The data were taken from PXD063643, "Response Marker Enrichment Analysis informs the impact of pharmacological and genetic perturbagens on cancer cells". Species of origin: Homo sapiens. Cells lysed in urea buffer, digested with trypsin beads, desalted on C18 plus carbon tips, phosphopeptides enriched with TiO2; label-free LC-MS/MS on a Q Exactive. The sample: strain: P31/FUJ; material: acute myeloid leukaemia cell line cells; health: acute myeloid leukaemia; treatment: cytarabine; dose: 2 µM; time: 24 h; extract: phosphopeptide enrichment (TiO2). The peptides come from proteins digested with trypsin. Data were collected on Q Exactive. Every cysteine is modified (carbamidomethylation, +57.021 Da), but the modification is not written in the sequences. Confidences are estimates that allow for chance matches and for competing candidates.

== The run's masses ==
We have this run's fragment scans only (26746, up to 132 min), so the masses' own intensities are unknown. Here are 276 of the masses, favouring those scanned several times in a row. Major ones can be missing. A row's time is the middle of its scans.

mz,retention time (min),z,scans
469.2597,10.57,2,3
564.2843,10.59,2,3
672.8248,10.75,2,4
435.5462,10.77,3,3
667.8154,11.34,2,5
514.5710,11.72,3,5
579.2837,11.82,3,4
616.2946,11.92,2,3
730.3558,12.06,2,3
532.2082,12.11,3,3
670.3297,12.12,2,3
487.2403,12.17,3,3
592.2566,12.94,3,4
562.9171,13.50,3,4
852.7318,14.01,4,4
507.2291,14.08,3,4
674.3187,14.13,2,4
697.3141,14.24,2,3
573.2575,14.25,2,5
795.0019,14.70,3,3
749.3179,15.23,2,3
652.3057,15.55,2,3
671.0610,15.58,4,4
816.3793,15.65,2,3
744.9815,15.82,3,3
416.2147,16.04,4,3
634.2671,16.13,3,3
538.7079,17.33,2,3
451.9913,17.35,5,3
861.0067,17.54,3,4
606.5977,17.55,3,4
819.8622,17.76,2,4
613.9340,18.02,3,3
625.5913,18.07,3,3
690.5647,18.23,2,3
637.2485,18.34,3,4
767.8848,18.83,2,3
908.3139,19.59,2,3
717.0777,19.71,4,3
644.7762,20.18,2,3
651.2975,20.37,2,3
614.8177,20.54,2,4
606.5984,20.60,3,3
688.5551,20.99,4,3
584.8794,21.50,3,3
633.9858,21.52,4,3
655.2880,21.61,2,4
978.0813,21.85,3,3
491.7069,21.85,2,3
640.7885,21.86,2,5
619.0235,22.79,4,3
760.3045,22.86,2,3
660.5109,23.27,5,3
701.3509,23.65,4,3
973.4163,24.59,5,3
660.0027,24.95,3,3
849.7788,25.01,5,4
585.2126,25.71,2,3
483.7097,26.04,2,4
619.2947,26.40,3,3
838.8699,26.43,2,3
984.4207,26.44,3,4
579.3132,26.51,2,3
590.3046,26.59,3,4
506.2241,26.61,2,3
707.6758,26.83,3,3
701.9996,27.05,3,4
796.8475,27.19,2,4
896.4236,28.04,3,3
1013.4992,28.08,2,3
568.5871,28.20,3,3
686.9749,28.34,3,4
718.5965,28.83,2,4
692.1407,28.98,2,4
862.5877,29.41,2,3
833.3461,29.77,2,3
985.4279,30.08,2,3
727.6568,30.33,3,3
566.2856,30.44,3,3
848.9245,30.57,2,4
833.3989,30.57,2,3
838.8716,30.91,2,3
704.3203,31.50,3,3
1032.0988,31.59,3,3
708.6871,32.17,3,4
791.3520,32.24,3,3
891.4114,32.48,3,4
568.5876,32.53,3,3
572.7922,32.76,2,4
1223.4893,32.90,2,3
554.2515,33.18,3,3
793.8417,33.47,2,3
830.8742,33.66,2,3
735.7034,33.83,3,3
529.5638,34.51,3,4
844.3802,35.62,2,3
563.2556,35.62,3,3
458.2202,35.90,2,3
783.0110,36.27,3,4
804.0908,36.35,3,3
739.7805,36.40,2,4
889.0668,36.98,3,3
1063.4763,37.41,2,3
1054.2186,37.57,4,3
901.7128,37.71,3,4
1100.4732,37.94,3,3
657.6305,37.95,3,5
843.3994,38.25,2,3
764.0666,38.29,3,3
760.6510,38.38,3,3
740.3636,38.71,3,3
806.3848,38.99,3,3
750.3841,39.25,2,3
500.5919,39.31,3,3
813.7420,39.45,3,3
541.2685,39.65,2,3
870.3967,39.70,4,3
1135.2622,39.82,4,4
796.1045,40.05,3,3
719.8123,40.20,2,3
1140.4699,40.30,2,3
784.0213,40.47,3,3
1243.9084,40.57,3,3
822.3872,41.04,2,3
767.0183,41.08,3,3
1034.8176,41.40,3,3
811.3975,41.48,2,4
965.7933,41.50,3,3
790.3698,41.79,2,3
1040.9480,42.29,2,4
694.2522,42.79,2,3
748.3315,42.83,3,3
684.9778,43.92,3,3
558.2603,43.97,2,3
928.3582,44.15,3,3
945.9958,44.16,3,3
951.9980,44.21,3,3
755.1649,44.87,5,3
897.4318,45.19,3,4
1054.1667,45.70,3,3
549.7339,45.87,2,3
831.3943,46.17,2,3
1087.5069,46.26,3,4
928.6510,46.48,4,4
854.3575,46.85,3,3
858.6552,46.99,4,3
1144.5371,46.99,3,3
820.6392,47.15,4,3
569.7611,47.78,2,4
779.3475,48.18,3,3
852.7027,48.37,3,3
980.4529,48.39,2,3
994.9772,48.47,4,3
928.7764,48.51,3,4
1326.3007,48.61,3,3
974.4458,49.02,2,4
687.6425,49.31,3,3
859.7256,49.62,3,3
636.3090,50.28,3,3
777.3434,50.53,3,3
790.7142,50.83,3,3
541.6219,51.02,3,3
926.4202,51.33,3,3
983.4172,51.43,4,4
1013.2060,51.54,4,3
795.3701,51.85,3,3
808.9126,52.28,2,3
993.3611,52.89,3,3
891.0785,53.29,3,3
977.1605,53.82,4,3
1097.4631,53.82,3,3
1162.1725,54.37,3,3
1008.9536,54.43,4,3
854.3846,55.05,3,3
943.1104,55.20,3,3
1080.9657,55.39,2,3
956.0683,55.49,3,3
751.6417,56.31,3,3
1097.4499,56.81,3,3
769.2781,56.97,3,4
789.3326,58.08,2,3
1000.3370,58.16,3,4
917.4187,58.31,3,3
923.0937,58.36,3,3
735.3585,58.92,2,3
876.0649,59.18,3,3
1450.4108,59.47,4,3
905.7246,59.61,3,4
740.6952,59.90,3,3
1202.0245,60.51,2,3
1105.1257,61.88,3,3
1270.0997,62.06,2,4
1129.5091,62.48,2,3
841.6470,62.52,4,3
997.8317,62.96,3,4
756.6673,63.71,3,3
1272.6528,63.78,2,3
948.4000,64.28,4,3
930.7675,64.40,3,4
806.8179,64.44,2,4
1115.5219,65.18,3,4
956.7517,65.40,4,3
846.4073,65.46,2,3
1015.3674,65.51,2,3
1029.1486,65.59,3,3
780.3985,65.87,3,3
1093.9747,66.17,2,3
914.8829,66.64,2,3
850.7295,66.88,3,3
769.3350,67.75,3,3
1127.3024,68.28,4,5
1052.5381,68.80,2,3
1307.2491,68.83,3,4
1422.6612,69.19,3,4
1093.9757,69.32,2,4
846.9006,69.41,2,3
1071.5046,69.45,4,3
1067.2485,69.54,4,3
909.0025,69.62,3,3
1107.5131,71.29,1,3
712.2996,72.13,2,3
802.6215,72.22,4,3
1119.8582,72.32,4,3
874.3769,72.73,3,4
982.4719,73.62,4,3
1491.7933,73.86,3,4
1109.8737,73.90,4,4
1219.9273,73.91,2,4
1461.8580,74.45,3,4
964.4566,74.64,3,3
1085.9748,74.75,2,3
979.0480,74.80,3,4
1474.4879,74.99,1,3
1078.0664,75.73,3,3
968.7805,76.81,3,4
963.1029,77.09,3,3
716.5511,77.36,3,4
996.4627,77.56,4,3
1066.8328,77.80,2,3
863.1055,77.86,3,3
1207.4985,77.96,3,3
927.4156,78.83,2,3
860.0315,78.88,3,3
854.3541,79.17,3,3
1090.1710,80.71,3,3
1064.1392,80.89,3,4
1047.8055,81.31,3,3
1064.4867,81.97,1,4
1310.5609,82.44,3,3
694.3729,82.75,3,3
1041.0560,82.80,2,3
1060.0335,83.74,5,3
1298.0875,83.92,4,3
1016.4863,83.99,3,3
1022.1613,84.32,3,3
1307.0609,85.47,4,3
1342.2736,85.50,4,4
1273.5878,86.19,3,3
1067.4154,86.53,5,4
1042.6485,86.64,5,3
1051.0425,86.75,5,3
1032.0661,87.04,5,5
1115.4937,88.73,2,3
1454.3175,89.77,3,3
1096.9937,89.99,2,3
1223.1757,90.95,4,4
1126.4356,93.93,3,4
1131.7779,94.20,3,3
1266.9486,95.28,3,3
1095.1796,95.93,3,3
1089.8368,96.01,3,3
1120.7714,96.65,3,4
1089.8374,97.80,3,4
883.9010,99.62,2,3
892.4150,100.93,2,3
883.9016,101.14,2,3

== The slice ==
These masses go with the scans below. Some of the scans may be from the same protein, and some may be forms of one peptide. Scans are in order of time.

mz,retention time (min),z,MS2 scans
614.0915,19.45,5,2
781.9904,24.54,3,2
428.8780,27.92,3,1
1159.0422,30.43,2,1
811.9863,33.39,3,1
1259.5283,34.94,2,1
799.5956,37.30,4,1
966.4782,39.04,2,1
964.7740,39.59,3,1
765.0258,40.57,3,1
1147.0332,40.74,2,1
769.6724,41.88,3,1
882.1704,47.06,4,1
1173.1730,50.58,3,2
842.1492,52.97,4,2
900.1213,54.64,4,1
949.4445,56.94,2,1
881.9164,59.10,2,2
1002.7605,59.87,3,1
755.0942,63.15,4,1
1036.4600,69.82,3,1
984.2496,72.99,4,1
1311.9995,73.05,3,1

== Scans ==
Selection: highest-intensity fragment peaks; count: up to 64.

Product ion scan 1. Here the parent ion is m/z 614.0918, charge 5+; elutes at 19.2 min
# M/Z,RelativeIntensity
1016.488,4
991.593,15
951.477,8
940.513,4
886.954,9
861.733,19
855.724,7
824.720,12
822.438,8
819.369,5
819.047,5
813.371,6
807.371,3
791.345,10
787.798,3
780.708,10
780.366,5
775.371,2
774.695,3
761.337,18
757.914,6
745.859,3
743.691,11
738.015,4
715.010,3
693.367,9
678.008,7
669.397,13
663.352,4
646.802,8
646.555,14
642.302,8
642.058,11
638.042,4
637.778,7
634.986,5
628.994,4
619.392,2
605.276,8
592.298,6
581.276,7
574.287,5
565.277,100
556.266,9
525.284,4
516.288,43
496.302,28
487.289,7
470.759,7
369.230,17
Putative peptide: unassigned

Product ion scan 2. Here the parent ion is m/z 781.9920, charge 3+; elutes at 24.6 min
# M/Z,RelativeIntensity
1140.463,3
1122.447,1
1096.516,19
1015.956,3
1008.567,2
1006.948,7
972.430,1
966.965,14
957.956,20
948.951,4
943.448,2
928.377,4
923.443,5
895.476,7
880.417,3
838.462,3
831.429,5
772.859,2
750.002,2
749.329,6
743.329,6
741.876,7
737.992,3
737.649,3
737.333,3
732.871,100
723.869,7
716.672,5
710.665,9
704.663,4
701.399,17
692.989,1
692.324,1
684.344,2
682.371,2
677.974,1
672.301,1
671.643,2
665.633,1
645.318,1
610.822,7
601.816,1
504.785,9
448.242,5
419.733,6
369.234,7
Putative peptide: TNSS[+79.9663]DSERS[+79.9663]PDLGHSTQIPR (confidence 0.50); or TNS[+79.9663]SDSERS[+79.9663]PDLGHSTQIPR (confidence 0.20); or TNSS[+79.9663]DS[+79.9663]ERSPDLGHSTQIPR (confidence 0.10)
Same sequence; the site is what is uncertain.
From: Phosphofurin acidic cluster sorting protein 1 (PACS1, Q6VY07), if the peptide is right
Fragment annotation for the first candidate:
- 701.399: y6
- 504.785: y9(2+)
- 895.476: y8
- 610.822: y11(2+)
- 749.329: parent-98(3+)
- 419.733: y7(2+)
- 831.429: y15-98(2+)
- 448.242: y8(2+)
- 838.462: y7
- 880.417: y15(2+)
- 1015.956: y18-98(2+)
- 1008.567: y9
- 972.430: y17-98(2+)
- 601.816: y11-18(2+)

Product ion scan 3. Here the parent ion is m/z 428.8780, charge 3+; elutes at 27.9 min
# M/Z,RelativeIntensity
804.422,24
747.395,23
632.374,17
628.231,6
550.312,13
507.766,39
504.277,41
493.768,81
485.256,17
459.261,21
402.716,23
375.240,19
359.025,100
Putative peptide: SLS[+79.9663]LGDKEISR (confidence 0.95)
From: Synergin gamma (SYNRG, Q9UMZ2)
Fragment annotation:
- 493.768: y9-98(2+)
- 504.277: y4
- 804.422: y7
- 402.716: y7(2+)
- 747.395: y6
- 459.261: y8(2+)
- 375.240: y3
- 632.374: y5
- 550.312: y10-98(2+)

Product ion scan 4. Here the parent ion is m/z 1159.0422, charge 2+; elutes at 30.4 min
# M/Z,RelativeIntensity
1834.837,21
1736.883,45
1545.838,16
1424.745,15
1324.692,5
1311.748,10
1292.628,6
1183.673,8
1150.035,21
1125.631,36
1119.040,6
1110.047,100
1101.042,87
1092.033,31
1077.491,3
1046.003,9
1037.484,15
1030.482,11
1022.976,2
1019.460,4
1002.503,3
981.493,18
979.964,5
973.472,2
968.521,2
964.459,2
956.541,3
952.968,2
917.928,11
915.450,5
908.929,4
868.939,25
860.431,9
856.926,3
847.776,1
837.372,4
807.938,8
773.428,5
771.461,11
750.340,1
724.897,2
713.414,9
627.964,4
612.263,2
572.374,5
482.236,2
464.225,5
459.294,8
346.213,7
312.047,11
Putative peptide: ESLCDS[+79.9663]PHQNLSRPLLENK (confidence 0.90)
From: U2 snRNP-associated SURP motif-containing protein (U2SURP, O15042)
Fragment annotation:
- 1110.047: parent-98(2+)
- 1150.035: parent-18(2+)
- 1545.838: y13
- 1311.748: y11
- 713.414: y6
- 1183.673: y10
- 807.938: y14-98(2+)
- 773.428: y13(2+)
- 979.964: b17-98(2+)
- 915.450: b16-98(2+)
- 856.926: y14(2+)
- 956.541: y8
- 724.897: y12(2+)

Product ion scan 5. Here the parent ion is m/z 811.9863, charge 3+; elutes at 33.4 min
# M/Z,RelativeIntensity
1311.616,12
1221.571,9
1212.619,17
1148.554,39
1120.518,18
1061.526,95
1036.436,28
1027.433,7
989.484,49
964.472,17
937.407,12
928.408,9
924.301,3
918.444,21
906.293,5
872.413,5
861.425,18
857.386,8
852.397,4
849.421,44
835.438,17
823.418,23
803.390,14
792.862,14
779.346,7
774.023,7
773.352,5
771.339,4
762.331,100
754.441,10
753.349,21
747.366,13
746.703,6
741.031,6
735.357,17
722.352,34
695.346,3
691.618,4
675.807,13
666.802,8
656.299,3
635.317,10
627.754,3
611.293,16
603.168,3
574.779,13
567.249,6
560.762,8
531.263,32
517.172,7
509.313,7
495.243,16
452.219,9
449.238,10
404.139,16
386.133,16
Putative peptide: TYS[+79.9663]ECEDGTYSPEISWHHR (confidence 0.85); or T[+79.9663]YSECEDGTYSPEISWHHR (confidence 0.10)
Same sequence; the site is what is uncertain.
From: Phosphatidylserine synthase 1 (PTDSS1, P48651)
Fragment annotation for the first candidate:
- 1061.526: y8
- 1148.554: y9
- 722.352: y5
- 531.263: y8(2+)
- 1036.436: y17-98(2+)
- 735.357: y12(2+)
- 964.472: y7
- 835.438: y6
- 792.862: y13(2+)
- 574.779: y9(2+)
- 937.407: y15(2+)
- 1311.616: y10
- 449.238: y3
- 635.317: y4
- 928.408: y15-18(2+)
- 857.386: y14(2+)
- 924.301: b8-98

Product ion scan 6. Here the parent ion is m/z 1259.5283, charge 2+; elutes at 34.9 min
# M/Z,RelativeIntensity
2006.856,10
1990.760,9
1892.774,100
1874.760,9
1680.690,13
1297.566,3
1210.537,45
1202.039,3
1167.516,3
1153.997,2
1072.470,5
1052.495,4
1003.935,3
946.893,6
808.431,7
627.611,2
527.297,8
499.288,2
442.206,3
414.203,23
Putative peptide: unidentified

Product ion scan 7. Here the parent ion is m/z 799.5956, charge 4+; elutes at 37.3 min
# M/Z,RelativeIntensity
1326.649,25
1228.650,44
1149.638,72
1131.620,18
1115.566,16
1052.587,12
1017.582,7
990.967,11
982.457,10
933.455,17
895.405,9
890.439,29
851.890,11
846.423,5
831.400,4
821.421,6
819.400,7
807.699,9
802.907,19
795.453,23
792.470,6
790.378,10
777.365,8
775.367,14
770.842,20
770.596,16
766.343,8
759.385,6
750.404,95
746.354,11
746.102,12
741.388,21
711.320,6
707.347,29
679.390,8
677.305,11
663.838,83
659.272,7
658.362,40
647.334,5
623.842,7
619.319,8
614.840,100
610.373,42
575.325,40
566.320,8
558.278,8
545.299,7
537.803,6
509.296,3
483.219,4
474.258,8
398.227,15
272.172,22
Putative peptide: EQHNVS[+79.9663]PRDS[+79.9663]AEGNDSYPSGIHLELQR (confidence 0.25); or EQHNVS[+79.9663]PRDSAEGNDS[+79.9663]YPSGIHLELQR (confidence 0.25); or EQHNVS[+79.9663]PRDSAEGNDSY[+79.9663]PSGIHLELQR (confidence 0.05)
Same sequence; the site is what is uncertain.
From: Sulfate transporter (SLC26A2, P50443), if the peptide is right
Fragment annotation for the first candidate:
- 1149.638: y10
- 575.325: y10(2+)
- 795.453: y6
- 1131.620: y10-18
- 398.227: y6(2+)
- 1052.587: y9
- 677.305: b6-98
- 807.699: y21(3+)
- 566.320: y10-18(2+)
- 545.299: y4

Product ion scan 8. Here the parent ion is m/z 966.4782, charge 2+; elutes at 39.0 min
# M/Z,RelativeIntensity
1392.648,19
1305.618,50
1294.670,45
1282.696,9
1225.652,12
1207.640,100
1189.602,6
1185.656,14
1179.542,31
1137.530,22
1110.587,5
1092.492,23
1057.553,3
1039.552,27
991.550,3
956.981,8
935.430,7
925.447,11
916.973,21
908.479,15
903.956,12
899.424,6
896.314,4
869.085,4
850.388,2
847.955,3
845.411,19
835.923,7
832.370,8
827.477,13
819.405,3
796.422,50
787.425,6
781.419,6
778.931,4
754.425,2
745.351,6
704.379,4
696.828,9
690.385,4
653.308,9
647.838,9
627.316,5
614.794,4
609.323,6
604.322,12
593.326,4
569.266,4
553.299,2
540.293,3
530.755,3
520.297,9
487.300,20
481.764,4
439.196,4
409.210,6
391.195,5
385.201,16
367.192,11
Putative peptide: ELPSLSPAPDTGLS[+79.9663]PSKR (confidence 0.80); or ELPSLSPAPDT[+79.9663]GLSPSKR (confidence 0.05)
Same sequence; the site is what is uncertain.
From: Phosphatidylinositol 4-kinase beta (PI4KB, Q9UBF8)
Fragment annotation for the first candidate:
- 1207.640: y12-98
- 796.422: y16-98(2+)
- 1305.618: y12
- 1294.670: y13-98
- 1039.552: y10-98
- 1137.530: y10
- 487.300: y4
- 845.411: y16(2+)
- 1392.648: y13
- 827.477: y8-98
- 604.322: y12-98(2+)
- 925.447: y8
- 647.838: y13-98(2+)
- 696.828: y13(2+)
- 653.308: y12(2+)
- 409.210: b4-18
- 609.323: b6-18
- 1110.587: y11-98
- 569.266: y10(2+)
- 704.379: y14-98(2+)
- 553.299: int PSLSPA

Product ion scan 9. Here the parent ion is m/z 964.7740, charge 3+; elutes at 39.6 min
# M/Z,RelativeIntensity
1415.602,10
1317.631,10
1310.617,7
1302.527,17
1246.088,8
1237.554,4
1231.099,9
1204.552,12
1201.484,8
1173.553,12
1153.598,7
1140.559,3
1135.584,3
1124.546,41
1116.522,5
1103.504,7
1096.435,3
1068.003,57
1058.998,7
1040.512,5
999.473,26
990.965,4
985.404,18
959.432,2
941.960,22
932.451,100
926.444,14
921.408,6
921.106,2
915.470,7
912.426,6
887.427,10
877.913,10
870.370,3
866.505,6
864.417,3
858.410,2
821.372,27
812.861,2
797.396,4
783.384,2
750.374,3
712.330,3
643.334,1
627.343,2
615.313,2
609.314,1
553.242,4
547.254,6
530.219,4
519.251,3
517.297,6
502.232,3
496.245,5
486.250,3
Putative peptide: GFENVIHDKLPLQES[+79.9663]EEEEREER (confidence 0.99)
From: Nuclear autoantigen Sp-100 (SP100, P23497)
Fragment annotation:
- 1068.003: y17-98(2+)
- 1124.546: y18-98(2+)
- 821.372: y13-98(2+)
- 999.473: y16-98(2+)
- 941.960: y15-98(2+)
- 1173.553: y18(2+)
- 877.913: y14-98(2+)
- 1231.099: y20-98(2+)
- 1246.088: b21-98(2+)
- 1103.504: b19-98(2+)
- 1153.598: b10
- 1310.617: b22-98(2+)
- 912.426: b8
- 547.254: b5
- 1040.512: b9
- 797.396: b7
- 553.242: y8(2+)
- 530.219: b5-17
- 990.965: y15(2+)
- 1135.584: b10-18
- 870.370: y13(2+)

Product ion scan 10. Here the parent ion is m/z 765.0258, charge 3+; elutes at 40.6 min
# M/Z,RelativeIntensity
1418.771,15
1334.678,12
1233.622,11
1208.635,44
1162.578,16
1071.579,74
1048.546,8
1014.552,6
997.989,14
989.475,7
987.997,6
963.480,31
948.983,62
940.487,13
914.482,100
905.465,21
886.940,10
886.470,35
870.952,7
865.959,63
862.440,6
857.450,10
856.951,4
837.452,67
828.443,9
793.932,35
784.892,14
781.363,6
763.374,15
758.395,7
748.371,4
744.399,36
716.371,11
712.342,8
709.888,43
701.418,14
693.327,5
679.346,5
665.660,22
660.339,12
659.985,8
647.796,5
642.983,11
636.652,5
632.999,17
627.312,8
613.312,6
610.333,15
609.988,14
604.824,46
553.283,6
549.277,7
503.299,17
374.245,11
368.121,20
Putative peptide: TVS[+79.9663]PGSVS[+79.9663]PIHGQGQVVENLK (confidence 0.98)
From: Intersectin-2 (ITSN2, Q9NZM3)
Fragment annotation:
- 914.482: y18-98(2+)
- 1071.579: y10
- 837.452: y16-98(2+)
- 865.959: y17-98(2+)
- 604.824: y11(2+)
- 1208.635: y11
- 709.888: y13(2+)
- 744.399: y14-98(2+)
- 793.932: y15-98(2+)
- 963.480: y18(2+)
- 368.121: b3
- 1418.771: y13
- 701.418: y6
- 997.989: y19-98(2+)
- 374.245: y3
- 1014.552: y9

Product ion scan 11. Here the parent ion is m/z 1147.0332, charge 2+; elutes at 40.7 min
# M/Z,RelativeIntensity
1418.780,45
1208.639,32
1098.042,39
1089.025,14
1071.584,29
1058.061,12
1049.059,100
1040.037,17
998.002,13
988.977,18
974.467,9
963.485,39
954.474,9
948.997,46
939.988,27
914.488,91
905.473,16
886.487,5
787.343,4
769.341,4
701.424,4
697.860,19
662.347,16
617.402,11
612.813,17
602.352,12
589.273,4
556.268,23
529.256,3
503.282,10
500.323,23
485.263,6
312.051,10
The same neutral mass as scan 10, at another charge and at about the same time. Shared peaks include scan 10's y6, y10, y11, y13 and y18(2+).
Putative peptide: TVS[+79.9663]PGSVS[+79.9663]PIHGQGQVVENLK (confidence 0.65); or TVS[+79.9663]PGS[+79.9663]VSPIHGQGQVVENLK (confidence 0.15)
Same sequence; the site is what is uncertain.
From: Intersectin-2 (ITSN2, Q9NZM3)
Fragment annotation for the first candidate:
- 914.488: y18-98(2+)
- 1418.780: y13
- 1098.042: parent-98(2+)
- 963.485: y18(2+)
- 1208.639: y11
- 1071.584: y10
- 998.002: y19-98(2+)
- 602.352: y5
- 503.282: y4
- 954.474: y18-18(2+)
- 485.263: y4-18
- 886.487: y8
- 701.424: y6

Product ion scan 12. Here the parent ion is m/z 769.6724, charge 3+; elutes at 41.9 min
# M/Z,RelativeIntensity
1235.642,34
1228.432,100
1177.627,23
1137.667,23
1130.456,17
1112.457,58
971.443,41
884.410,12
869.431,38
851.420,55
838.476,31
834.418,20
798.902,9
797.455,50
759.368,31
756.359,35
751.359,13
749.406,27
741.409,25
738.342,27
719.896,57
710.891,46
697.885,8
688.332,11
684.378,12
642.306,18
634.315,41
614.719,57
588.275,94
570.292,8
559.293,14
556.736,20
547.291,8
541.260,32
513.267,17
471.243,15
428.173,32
Putative peptide: QTVPSENIPLPECSS[+79.9663]PPSCK (confidence 0.75); or QTVPSENIPLPECS[+79.9663]SPPSCK (confidence 0.15)
Same sequence; the site is what is uncertain.
From: BRCA1-associated RING domain protein 1 (BARD1, Q99728)
Fragment annotation for the first candidate:
- 1228.432: y10
- 588.275: y5
- 614.719: y10(2+)
- 851.420: b8-18
- 869.431: b8
- 428.173: int PSEN
- 541.260: int PSENI
- 738.342: b7-18
- 642.306: b6
- 513.267: b5
- 1130.456: y10-98

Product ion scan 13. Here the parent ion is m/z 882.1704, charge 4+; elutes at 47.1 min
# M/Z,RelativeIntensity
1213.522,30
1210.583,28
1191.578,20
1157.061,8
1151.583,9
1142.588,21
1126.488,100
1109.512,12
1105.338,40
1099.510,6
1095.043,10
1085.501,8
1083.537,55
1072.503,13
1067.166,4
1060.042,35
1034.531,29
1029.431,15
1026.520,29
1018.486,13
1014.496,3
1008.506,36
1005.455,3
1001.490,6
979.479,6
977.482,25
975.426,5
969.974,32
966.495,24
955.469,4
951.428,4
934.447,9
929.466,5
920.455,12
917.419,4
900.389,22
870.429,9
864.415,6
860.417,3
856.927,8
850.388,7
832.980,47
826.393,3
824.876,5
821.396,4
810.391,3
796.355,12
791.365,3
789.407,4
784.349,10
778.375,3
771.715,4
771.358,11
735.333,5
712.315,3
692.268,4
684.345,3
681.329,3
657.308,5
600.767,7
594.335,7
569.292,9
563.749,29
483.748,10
Putative peptide: LVDVS[+79.9663]PDRGSPPSRVPQALNFSPEESDSTFSK (confidence 0.50); or LVDVSPDRGS[+79.9663]PPSRVPQALNFSPEESDSTFSK (confidence 0.35)
Same sequence; the site is what is uncertain.
From: G2 and S phase-expressed protein 1 (GTSE1, Q9NYZ3)
Fragment annotation for the first candidate:
- 1126.488: y10
- 1083.537: b20(2+)
- 1008.506: b10-98
- 969.974: b18(2+)
- 1213.522: y11
- 563.749: y10(2+)
- 1034.531: b20-98(2+)
- 1026.520: b19(2+)
- 1210.583: y22(2+)
- 900.389: y8
- 1191.578: b22-18(2+)
- 1029.431: y9
- 771.358: y7
- 870.429: b16(2+)
- 1151.583: b22-98(2+)
- 934.447: b17(2+)
- 569.292: y5
- 1157.061: b21(2+)
- 771.715: b21(3+)

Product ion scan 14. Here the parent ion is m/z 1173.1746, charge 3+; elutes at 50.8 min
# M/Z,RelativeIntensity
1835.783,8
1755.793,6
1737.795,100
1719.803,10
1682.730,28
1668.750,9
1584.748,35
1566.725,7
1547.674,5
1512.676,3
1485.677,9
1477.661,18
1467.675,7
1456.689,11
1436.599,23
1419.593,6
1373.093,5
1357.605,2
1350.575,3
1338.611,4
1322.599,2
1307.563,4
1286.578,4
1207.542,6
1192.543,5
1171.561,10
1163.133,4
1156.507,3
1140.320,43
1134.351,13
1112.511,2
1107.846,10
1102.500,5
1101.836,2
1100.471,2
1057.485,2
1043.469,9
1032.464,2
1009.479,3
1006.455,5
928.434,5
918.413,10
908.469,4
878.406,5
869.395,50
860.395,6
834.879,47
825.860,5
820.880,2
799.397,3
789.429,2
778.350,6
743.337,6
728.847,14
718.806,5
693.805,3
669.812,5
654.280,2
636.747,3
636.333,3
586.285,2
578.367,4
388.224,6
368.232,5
Putative peptide: VKAS[+79.9663]PITNDGEDEFVPS[+79.9663]DGLDKDEYTFSPGK (confidence 0.98)
From: DNA topoisomerase 2-beta (TOP2B, Q02880)
Fragment annotation:
- 1737.795: y16-98
- 869.395: y16-98(2+)
- 1584.748: b15-98
- 1682.730: b15
- 1436.599: b13
- 1477.661: y27-98(2+)
- 728.847: y13(2+)
- 1456.689: y13
- 1171.561: y10
- 1043.469: y9
- 1485.677: b14-98
- 1835.783: y16
- 1419.593: b13-17
- 388.224: y4
- 1207.542: y22-98(2+)
- 743.337: b14-98(2+)
- 1006.455: b9
- 1192.543: b11
- 718.806: b13(2+)
- 368.232: b4-98
- 669.812: b13-98(2+)
- 928.434: y8
- 1338.611: b13-98
- 1307.563: b12
- 1286.578: y11
- 908.469: b9-98
- 578.367: b6-98
- 799.397: y7
- 636.333: y6
- 820.880: y15-98(2+)
- 586.285: y10(2+)
- 654.280: b12(2+)
- 1032.464: y18-18(2+)

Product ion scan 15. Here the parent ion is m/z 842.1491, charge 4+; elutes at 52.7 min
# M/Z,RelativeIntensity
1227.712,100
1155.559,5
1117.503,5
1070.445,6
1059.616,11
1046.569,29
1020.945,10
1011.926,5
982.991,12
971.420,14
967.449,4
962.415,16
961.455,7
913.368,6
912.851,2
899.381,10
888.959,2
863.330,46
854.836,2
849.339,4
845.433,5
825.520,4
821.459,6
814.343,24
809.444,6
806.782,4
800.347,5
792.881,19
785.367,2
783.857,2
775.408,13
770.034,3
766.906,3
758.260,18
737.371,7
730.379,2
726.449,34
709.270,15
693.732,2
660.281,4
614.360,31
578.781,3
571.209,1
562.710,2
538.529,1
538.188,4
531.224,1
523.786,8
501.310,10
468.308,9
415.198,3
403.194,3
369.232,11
Putative peptide: RHDSS[+79.9663]GSGHS[+79.9663]AFEPLVASGVPASFVPKPGSLK (confidence 0.15); or RHDSSGS[+79.9663]GHS[+79.9663]AFEPLVASGVPASFVPKPGSLK (confidence 0.15); or RHDS[+79.9663]SGSGHS[+79.9663]AFEPLVASGVPASFVPKPGSLK (confidence 0.15); or RHDSS[+79.9663]GS[+79.9663]GHSAFEPLVASGVPASFVPKPGSLK (confidence 0.15)
Same sequence; the site is what is uncertain.
From: Nuclear envelope pore membrane protein POM 121C (POM121C, A8CG34), if the peptide is right
Fragment annotation for the first candidate:
- 1227.712: y12
- 863.330: b15(2+)
- 726.449: y7
- 614.360: y12(2+)
- 814.343: b15-98(2+)
- 758.260: b13(2+)
- 709.270: b13-98(2+)
- 971.420: b19-98(2+)
- 1059.616: y10
- 501.310: y5
- 899.381: b17-98(2+)
- 1020.945: b20-98(2+)
- 806.782: b14(2+)
- 825.520: y8
- 538.188: b14(3+)
- 912.851: b16(2+)
- 693.732: b12(2+)
- 571.209: b11-98(2+)

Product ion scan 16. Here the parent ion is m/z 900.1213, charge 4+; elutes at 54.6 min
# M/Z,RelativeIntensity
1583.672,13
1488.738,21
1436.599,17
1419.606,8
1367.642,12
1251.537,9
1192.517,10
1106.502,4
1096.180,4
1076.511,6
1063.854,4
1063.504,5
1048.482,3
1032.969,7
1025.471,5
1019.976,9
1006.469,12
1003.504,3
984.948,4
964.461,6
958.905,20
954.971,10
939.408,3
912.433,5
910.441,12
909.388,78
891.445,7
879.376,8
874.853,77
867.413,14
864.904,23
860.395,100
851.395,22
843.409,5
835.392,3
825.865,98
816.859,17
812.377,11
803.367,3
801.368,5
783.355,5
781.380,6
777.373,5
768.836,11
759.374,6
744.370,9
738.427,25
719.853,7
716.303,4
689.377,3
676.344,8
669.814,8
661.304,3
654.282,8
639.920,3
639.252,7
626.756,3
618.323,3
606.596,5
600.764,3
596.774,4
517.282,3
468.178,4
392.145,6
Against scan 14, the neutral mass is about 79.95 Da heavier. Recurring here: scan 14's b9, b11, b12(2+) and b13. Shifted by that mass, divided by the ion's charge: scan 14's y4 to 468.178, y6 to 716.303, y10 to 1251.537, y13(2+) to 768.836.
Putative peptide: VKAS[+79.9663]PITNDGEDEFVPS[+79.9663]DGLDKDEYTFS[+79.9663]PGK (confidence 0.90)
From: DNA topoisomerase 2-beta (TOP2B, Q02880)
Fragment annotation:
- 909.388: y16-98(2+)
- 1436.599: b13
- 1583.672: b14
- 910.441: y8-98
- 1006.469: b9
- 768.836: y13(2+)
- 1192.517: b11
- 1251.537: y10
- 654.282: b12(2+)
- 879.376: y7
- 669.814: b13-98(2+)
- 676.344: b6
- 719.853: y13-98(2+)
- 891.445: b8
- 639.252: y16(3+)
- 392.145: int DEF
- 759.374: b7-18
- 781.380: y7-98
- 1025.471: y9-98
- 777.373: y14-98(2+)
- 716.303: y6
- 468.178: y4
- 596.774: b11(2+)
- 517.282: y5-98
- 618.323: y6-98

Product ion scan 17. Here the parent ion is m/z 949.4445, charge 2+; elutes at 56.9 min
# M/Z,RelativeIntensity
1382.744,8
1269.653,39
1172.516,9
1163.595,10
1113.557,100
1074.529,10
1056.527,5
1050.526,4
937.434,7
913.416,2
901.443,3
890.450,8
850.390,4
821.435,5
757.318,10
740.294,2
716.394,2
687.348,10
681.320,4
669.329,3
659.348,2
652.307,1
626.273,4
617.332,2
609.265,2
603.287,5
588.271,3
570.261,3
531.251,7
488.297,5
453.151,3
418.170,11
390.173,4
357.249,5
Putative peptide: S[+79.9663]NSFIGVPNGEVEMPLK (confidence 0.65); or SNS[+79.9663]FIGVPNGEVEMPLK (confidence 0.30)
Same sequence; the site is what is uncertain.
From: Tudor domain-containing protein 3 (TDRD3, Q9H7E2)
Fragment annotation for the first candidate:
- 1113.557: y10
- 1269.653: y12
- 418.170: b4-98
- 687.348: b7-98
- 1382.744: y13
- 531.251: b5-98
- 357.249: y3
- 488.297: y4
- 626.273: int PNGEVE
- 588.271: b6-98
- 617.332: y5
- 716.394: y6

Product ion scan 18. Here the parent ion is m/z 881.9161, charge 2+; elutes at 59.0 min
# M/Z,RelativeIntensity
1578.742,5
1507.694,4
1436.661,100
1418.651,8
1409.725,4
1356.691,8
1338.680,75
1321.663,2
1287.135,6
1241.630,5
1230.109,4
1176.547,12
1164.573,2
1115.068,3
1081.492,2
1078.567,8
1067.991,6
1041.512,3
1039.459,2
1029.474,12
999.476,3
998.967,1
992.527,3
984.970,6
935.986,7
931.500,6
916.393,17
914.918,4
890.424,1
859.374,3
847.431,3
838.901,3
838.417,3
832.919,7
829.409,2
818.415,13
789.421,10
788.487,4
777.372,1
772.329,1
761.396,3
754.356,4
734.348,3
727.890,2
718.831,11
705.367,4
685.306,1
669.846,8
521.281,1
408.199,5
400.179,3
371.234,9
Putative peptide: SPAAPYFLGSSFS[+79.9663]PVR (confidence 0.95)
From: Wee1-like protein kinase (WEE1, P30291)
Fragment annotation:
- 1436.661: y12
- 1338.680: y12-98
- 916.393: y8
- 818.415: y8-98
- 1176.547: y10
- 1029.474: y9
- 718.831: y12(2+)
- 789.421: y15-98(2+)
- 371.234: y3
- 669.846: y12-98(2+)
- 1418.651: y12-18
- 1078.567: y10-98
- 832.919: parent-98(2+)
- 931.500: y9-98
- 1241.630: y11-98
- 1578.742: y14
- 705.367: y13-98(2+)
- 1507.694: y13
- 754.356: y13(2+)
- 1409.725: y13-98
- 761.396: y7-98
- 859.374: y7
- 847.431: b8
- 734.348: b7
- 772.329: y6
- 685.306: y5

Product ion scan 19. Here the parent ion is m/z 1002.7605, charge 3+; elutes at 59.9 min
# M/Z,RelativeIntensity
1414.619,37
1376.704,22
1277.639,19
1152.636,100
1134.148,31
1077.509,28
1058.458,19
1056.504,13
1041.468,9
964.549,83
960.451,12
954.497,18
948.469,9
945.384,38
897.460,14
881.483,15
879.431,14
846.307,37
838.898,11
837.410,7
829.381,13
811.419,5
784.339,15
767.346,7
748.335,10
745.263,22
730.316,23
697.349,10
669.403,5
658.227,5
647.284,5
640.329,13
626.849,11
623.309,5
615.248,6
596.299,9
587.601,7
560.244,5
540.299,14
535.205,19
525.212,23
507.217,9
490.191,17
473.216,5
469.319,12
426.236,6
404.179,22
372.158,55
Putative peptide: DANAYPQTVNEDICVEELVTSSS[+79.9663]PCK (confidence 0.85); or DANAYPQTVNEDICVEELVTSS[+79.9663]SPCK (confidence 0.05)
Same sequence; the site is what is uncertain.
From: Breast cancer type 2 susceptibility protein (BRCA2, P51587)
Fragment annotation for the first candidate:
- 372.158: b4
- 945.384: y8
- 1414.619: b13-17
- 846.307: y7
- 745.263: y6
- 535.205: b5
- 1058.458: y9
- 960.451: b9
- 748.335: y7-98
- 426.236: int PQTV
- 615.248: b6-17
- 658.227: y5
- 647.284: y6-98
- 473.216: y4-98
- 560.244: y5-98

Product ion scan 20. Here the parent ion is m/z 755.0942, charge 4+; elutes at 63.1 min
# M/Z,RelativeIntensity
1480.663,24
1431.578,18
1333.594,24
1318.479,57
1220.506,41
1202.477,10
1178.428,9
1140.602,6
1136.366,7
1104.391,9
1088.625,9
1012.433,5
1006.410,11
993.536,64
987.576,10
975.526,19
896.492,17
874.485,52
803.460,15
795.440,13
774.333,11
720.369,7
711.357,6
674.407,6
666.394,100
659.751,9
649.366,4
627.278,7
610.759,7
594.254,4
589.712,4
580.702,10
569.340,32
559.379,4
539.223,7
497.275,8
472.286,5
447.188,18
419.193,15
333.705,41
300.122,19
Putative peptide: KTS[+79.9663]FDQDSDVDIFPSDFPTEPPSLPR (confidence 0.45); or KT[+79.9663]SFDQDSDVDIFPSDFPTEPPSLPR (confidence 0.25); or KTSFDQDS[+79.9663]DVDIFPSDFPTEPPSLPR (confidence 0.15)
Same sequence; the site is what is uncertain.
From: DNA topoisomerase 2-beta (TOP2B, Q02880)
Fragment annotation for the first candidate:
- 666.394: y6
- 993.536: y9
- 1318.479: b11
- 1220.506: b11-98
- 333.705: y6(2+)
- 569.340: y5
- 1333.594: b12-98
- 1480.663: b13-98
- 975.526: y9-18
- 300.122: int PSD
- 1431.578: b12
- 447.188: int FPSD
- 896.492: y8
- 795.440: y7
- 1006.410: b9-98
- 1104.391: b9
- 659.751: b11(2+)
- 497.275: y9(2+)
- 610.759: b11-98(2+)
- 720.369: y13(2+)
- 711.357: y13-18(2+)
- 1140.602: y10
- 472.286: y4
- 1012.433: b18-98(2+)
- 649.366: y6-17

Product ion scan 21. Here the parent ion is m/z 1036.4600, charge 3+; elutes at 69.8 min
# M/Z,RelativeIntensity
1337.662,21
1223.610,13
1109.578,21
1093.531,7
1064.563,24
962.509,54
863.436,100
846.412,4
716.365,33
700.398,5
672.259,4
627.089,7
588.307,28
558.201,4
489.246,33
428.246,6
Putative peptide: ITVNPDS[+79.9663]EELFSDNENNFVFQVANER (confidence 0.45); or ITVNPDSEELFS[+79.9663]DNENNFVFQVANER (confidence 0.40); or IT[+79.9663]VNPDSEELFSDNENNFVFQVANER (confidence 0.05)
Same sequence; the site is what is uncertain.
From: Breast cancer type 2 susceptibility protein (BRCA2, P51587)
Fragment annotation for the first candidate:
- 863.436: y7
- 962.509: y8
- 716.365: y6
- 489.246: y4
- 588.307: y5
- 1109.578: y9
- 1337.662: y11
- 1223.610: y10
- 428.246: b4
- 846.412: y7-17

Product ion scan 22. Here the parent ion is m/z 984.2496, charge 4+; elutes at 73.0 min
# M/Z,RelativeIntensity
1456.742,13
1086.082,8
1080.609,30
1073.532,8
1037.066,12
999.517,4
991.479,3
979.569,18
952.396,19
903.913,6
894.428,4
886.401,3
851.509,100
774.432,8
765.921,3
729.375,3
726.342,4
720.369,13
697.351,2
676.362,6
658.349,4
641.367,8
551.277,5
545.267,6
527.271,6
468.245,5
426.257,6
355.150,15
Putative peptide: SQLSFLPTEAQAQVS[+79.9663]PPPPYPAPQELTQPLLQQPR (confidence 0.45); or SQLSFLPTEAQAQVSPPPPY[+79.9663]PAPQELTQPLLQQPR (confidence 0.05); or SQLSFLPT[+79.9663]EAQAQVSPPPPYPAPQELTQPLLQQPR (confidence 0.05)
Same sequence; the site is what is uncertain.
From: CREB-regulated transcription coactivator 3 (CRTC3, Q6UUV7), if the peptide is right
Fragment annotation for the first candidate:
- 851.509: y7
- 1080.609: y9
- 979.569: y8
- 1037.066: y18(2+)
- 641.367: y5
- 774.432: y13(2+)
- 676.362: b6
- 545.267: b5-18
- 426.257: y7(2+)
- 468.245: int PQEL
- 658.349: b6-18
- 765.921: y13-17(2+)
- 697.351: int PQELTQ

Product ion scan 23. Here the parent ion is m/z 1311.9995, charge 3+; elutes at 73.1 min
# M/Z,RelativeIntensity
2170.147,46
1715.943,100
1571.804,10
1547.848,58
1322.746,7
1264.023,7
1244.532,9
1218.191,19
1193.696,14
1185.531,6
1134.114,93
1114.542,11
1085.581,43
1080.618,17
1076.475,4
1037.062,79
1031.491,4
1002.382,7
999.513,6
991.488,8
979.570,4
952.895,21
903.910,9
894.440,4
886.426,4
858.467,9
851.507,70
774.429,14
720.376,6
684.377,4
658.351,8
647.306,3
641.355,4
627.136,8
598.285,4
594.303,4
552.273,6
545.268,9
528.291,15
Putative peptide: SQLSFLPTEAQAQVS[+79.9663]PPPPYPAPQELTQPLLQQPR (confidence 0.30); or SQLS[+79.9663]FLPTEAQAQVSPPPPYPAPQELTQPLLQQPR (confidence 0.25); or S[+79.9663]QLSFLPTEAQAQVSPPPPYPAPQELTQPLLQQPR (confidence 0.25); or SQLSFLPT[+79.9663]EAQAQVSPPPPYPAPQELTQPLLQQPR (confidence 0.10)
Same sequence; the site is what is uncertain.
From: CREB-regulated transcription coactivator 3 (CRTC3, Q6UUV7)
Fragment annotation for the first candidate:
- 1715.943: y15
- 1134.114: y20(2+)
- 1037.062: y18(2+)
- 851.507: y7
- 1547.848: y13
- 2170.147: y19
- 1085.581: y19(2+)
- 1080.618: y9
- 528.291: y4
- 1193.696: y10
- 774.429: y13(2+)
- 545.268: b5-18
- 858.467: y15(2+)
- 658.351: b6-18
- 1322.746: y11
- 979.570: y8
- 598.285: int PTEAQA

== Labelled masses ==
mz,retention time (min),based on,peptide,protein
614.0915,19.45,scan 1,unknown,-
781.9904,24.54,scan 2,TNSS[+79.9663]DSERS[+79.9663]PDLGHSTQIPR (uncertain),"PACS1, if the peptide is right"
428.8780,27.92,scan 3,SLS[+79.9663]LGDKEISR,SYNRG
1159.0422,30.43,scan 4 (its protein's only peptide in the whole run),ESLCDS[+79.9663]PHQNLSRPLLENK,U2SURP (rests on one peptide)
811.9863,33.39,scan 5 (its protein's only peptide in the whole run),TYS[+79.9663]ECEDGTYSPEISWHHR (site uncertain),PTDSS1 (rests on one peptide)
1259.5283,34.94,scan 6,unknown,-
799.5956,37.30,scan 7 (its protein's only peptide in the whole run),EQHNVS[+79.9663]PRDS[+79.9663]AEGNDSYPSGIHLELQR (only a guess),"SLC26A2, if the peptide is right (rests on one peptide)"
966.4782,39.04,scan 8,ELPSLSPAPDTGLS[+79.9663]PSKR (site uncertain),PI4KB
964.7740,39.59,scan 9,GFENVIHDKLPLQES[+79.9663]EEEEREER,SP100
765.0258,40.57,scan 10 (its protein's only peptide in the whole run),TVS[+79.9663]PGSVS[+79.9663]PIHGQGQVVENLK,ITSN2 (rests on one peptide)
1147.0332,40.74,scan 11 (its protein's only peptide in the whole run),TVS[+79.9663]PGSVS[+79.9663]PIHGQGQVVENLK (site uncertain),ITSN2 (rests on one peptide)
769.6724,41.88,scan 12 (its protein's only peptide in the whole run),QTVPSENIPLPECSS[+79.9663]PPSCK (site uncertain),BARD1 (rests on one peptide)
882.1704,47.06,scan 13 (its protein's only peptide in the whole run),LVDVS[+79.9663]PDRGSPPSRVPQALNFSPEESDSTFSK (site uncertain),GTSE1 (rests on one peptide)
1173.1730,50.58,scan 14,VKAS[+79.9663]PITNDGEDEFVPS[+79.9663]DGLDKDEYTFSPGK,TOP2B
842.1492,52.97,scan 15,RHDSS[+79.9663]GSGHS[+79.9663]AFEPLVASGVPASFVPKPGSLK (only a guess),"POM121C, if the peptide is right"
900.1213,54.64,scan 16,VKAS[+79.9663]PITNDGEDEFVPS[+79.9663]DGLDKDEYTFS[+79.9663]PGK,TOP2B
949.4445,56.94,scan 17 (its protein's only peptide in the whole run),S[+79.9663]NSFIGVPNGEVEMPLK (site uncertain),TDRD3 (rests on one peptide)
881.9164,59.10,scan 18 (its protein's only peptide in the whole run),SPAAPYFLGSSFS[+79.9663]PVR,WEE1 (rests on one peptide)
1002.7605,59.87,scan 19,DANAYPQTVNEDICVEELVTSSS[+79.9663]PCK (site uncertain),BRCA2
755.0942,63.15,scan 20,KTS[+79.9663]FDQDSDVDIFPSDFPTEPPSLPR (site uncertain),TOP2B
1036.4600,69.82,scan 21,ITVNPDS[+79.9663]EELFSDNENNFVFQVANER (site uncertain),BRCA2
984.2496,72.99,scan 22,SQLSFLPTEAQAQVS[+79.9663]PPPPYPAPQELTQPLLQQPR (only a guess),"CRTC3, if the peptide is right"
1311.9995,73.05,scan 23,SQLSFLPTEAQAQVS[+79.9663]PPPPYPAPQELTQPLLQQPR (site uncertain),CRTC3

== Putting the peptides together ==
- Scans 14, 16 and 20: 2 peptides of DNA topoisomerase 2-beta (TOP2B, Q02880). These scans cover residues 1397-1427 and 1574-1599 of its 1626 residues.
- Scans 19 and 21: 2 peptides of Breast cancer type 2 susceptibility protein (BRCA2, P51587). These scans cover residues 873-898 and 1796-1821 of its 3418 residues.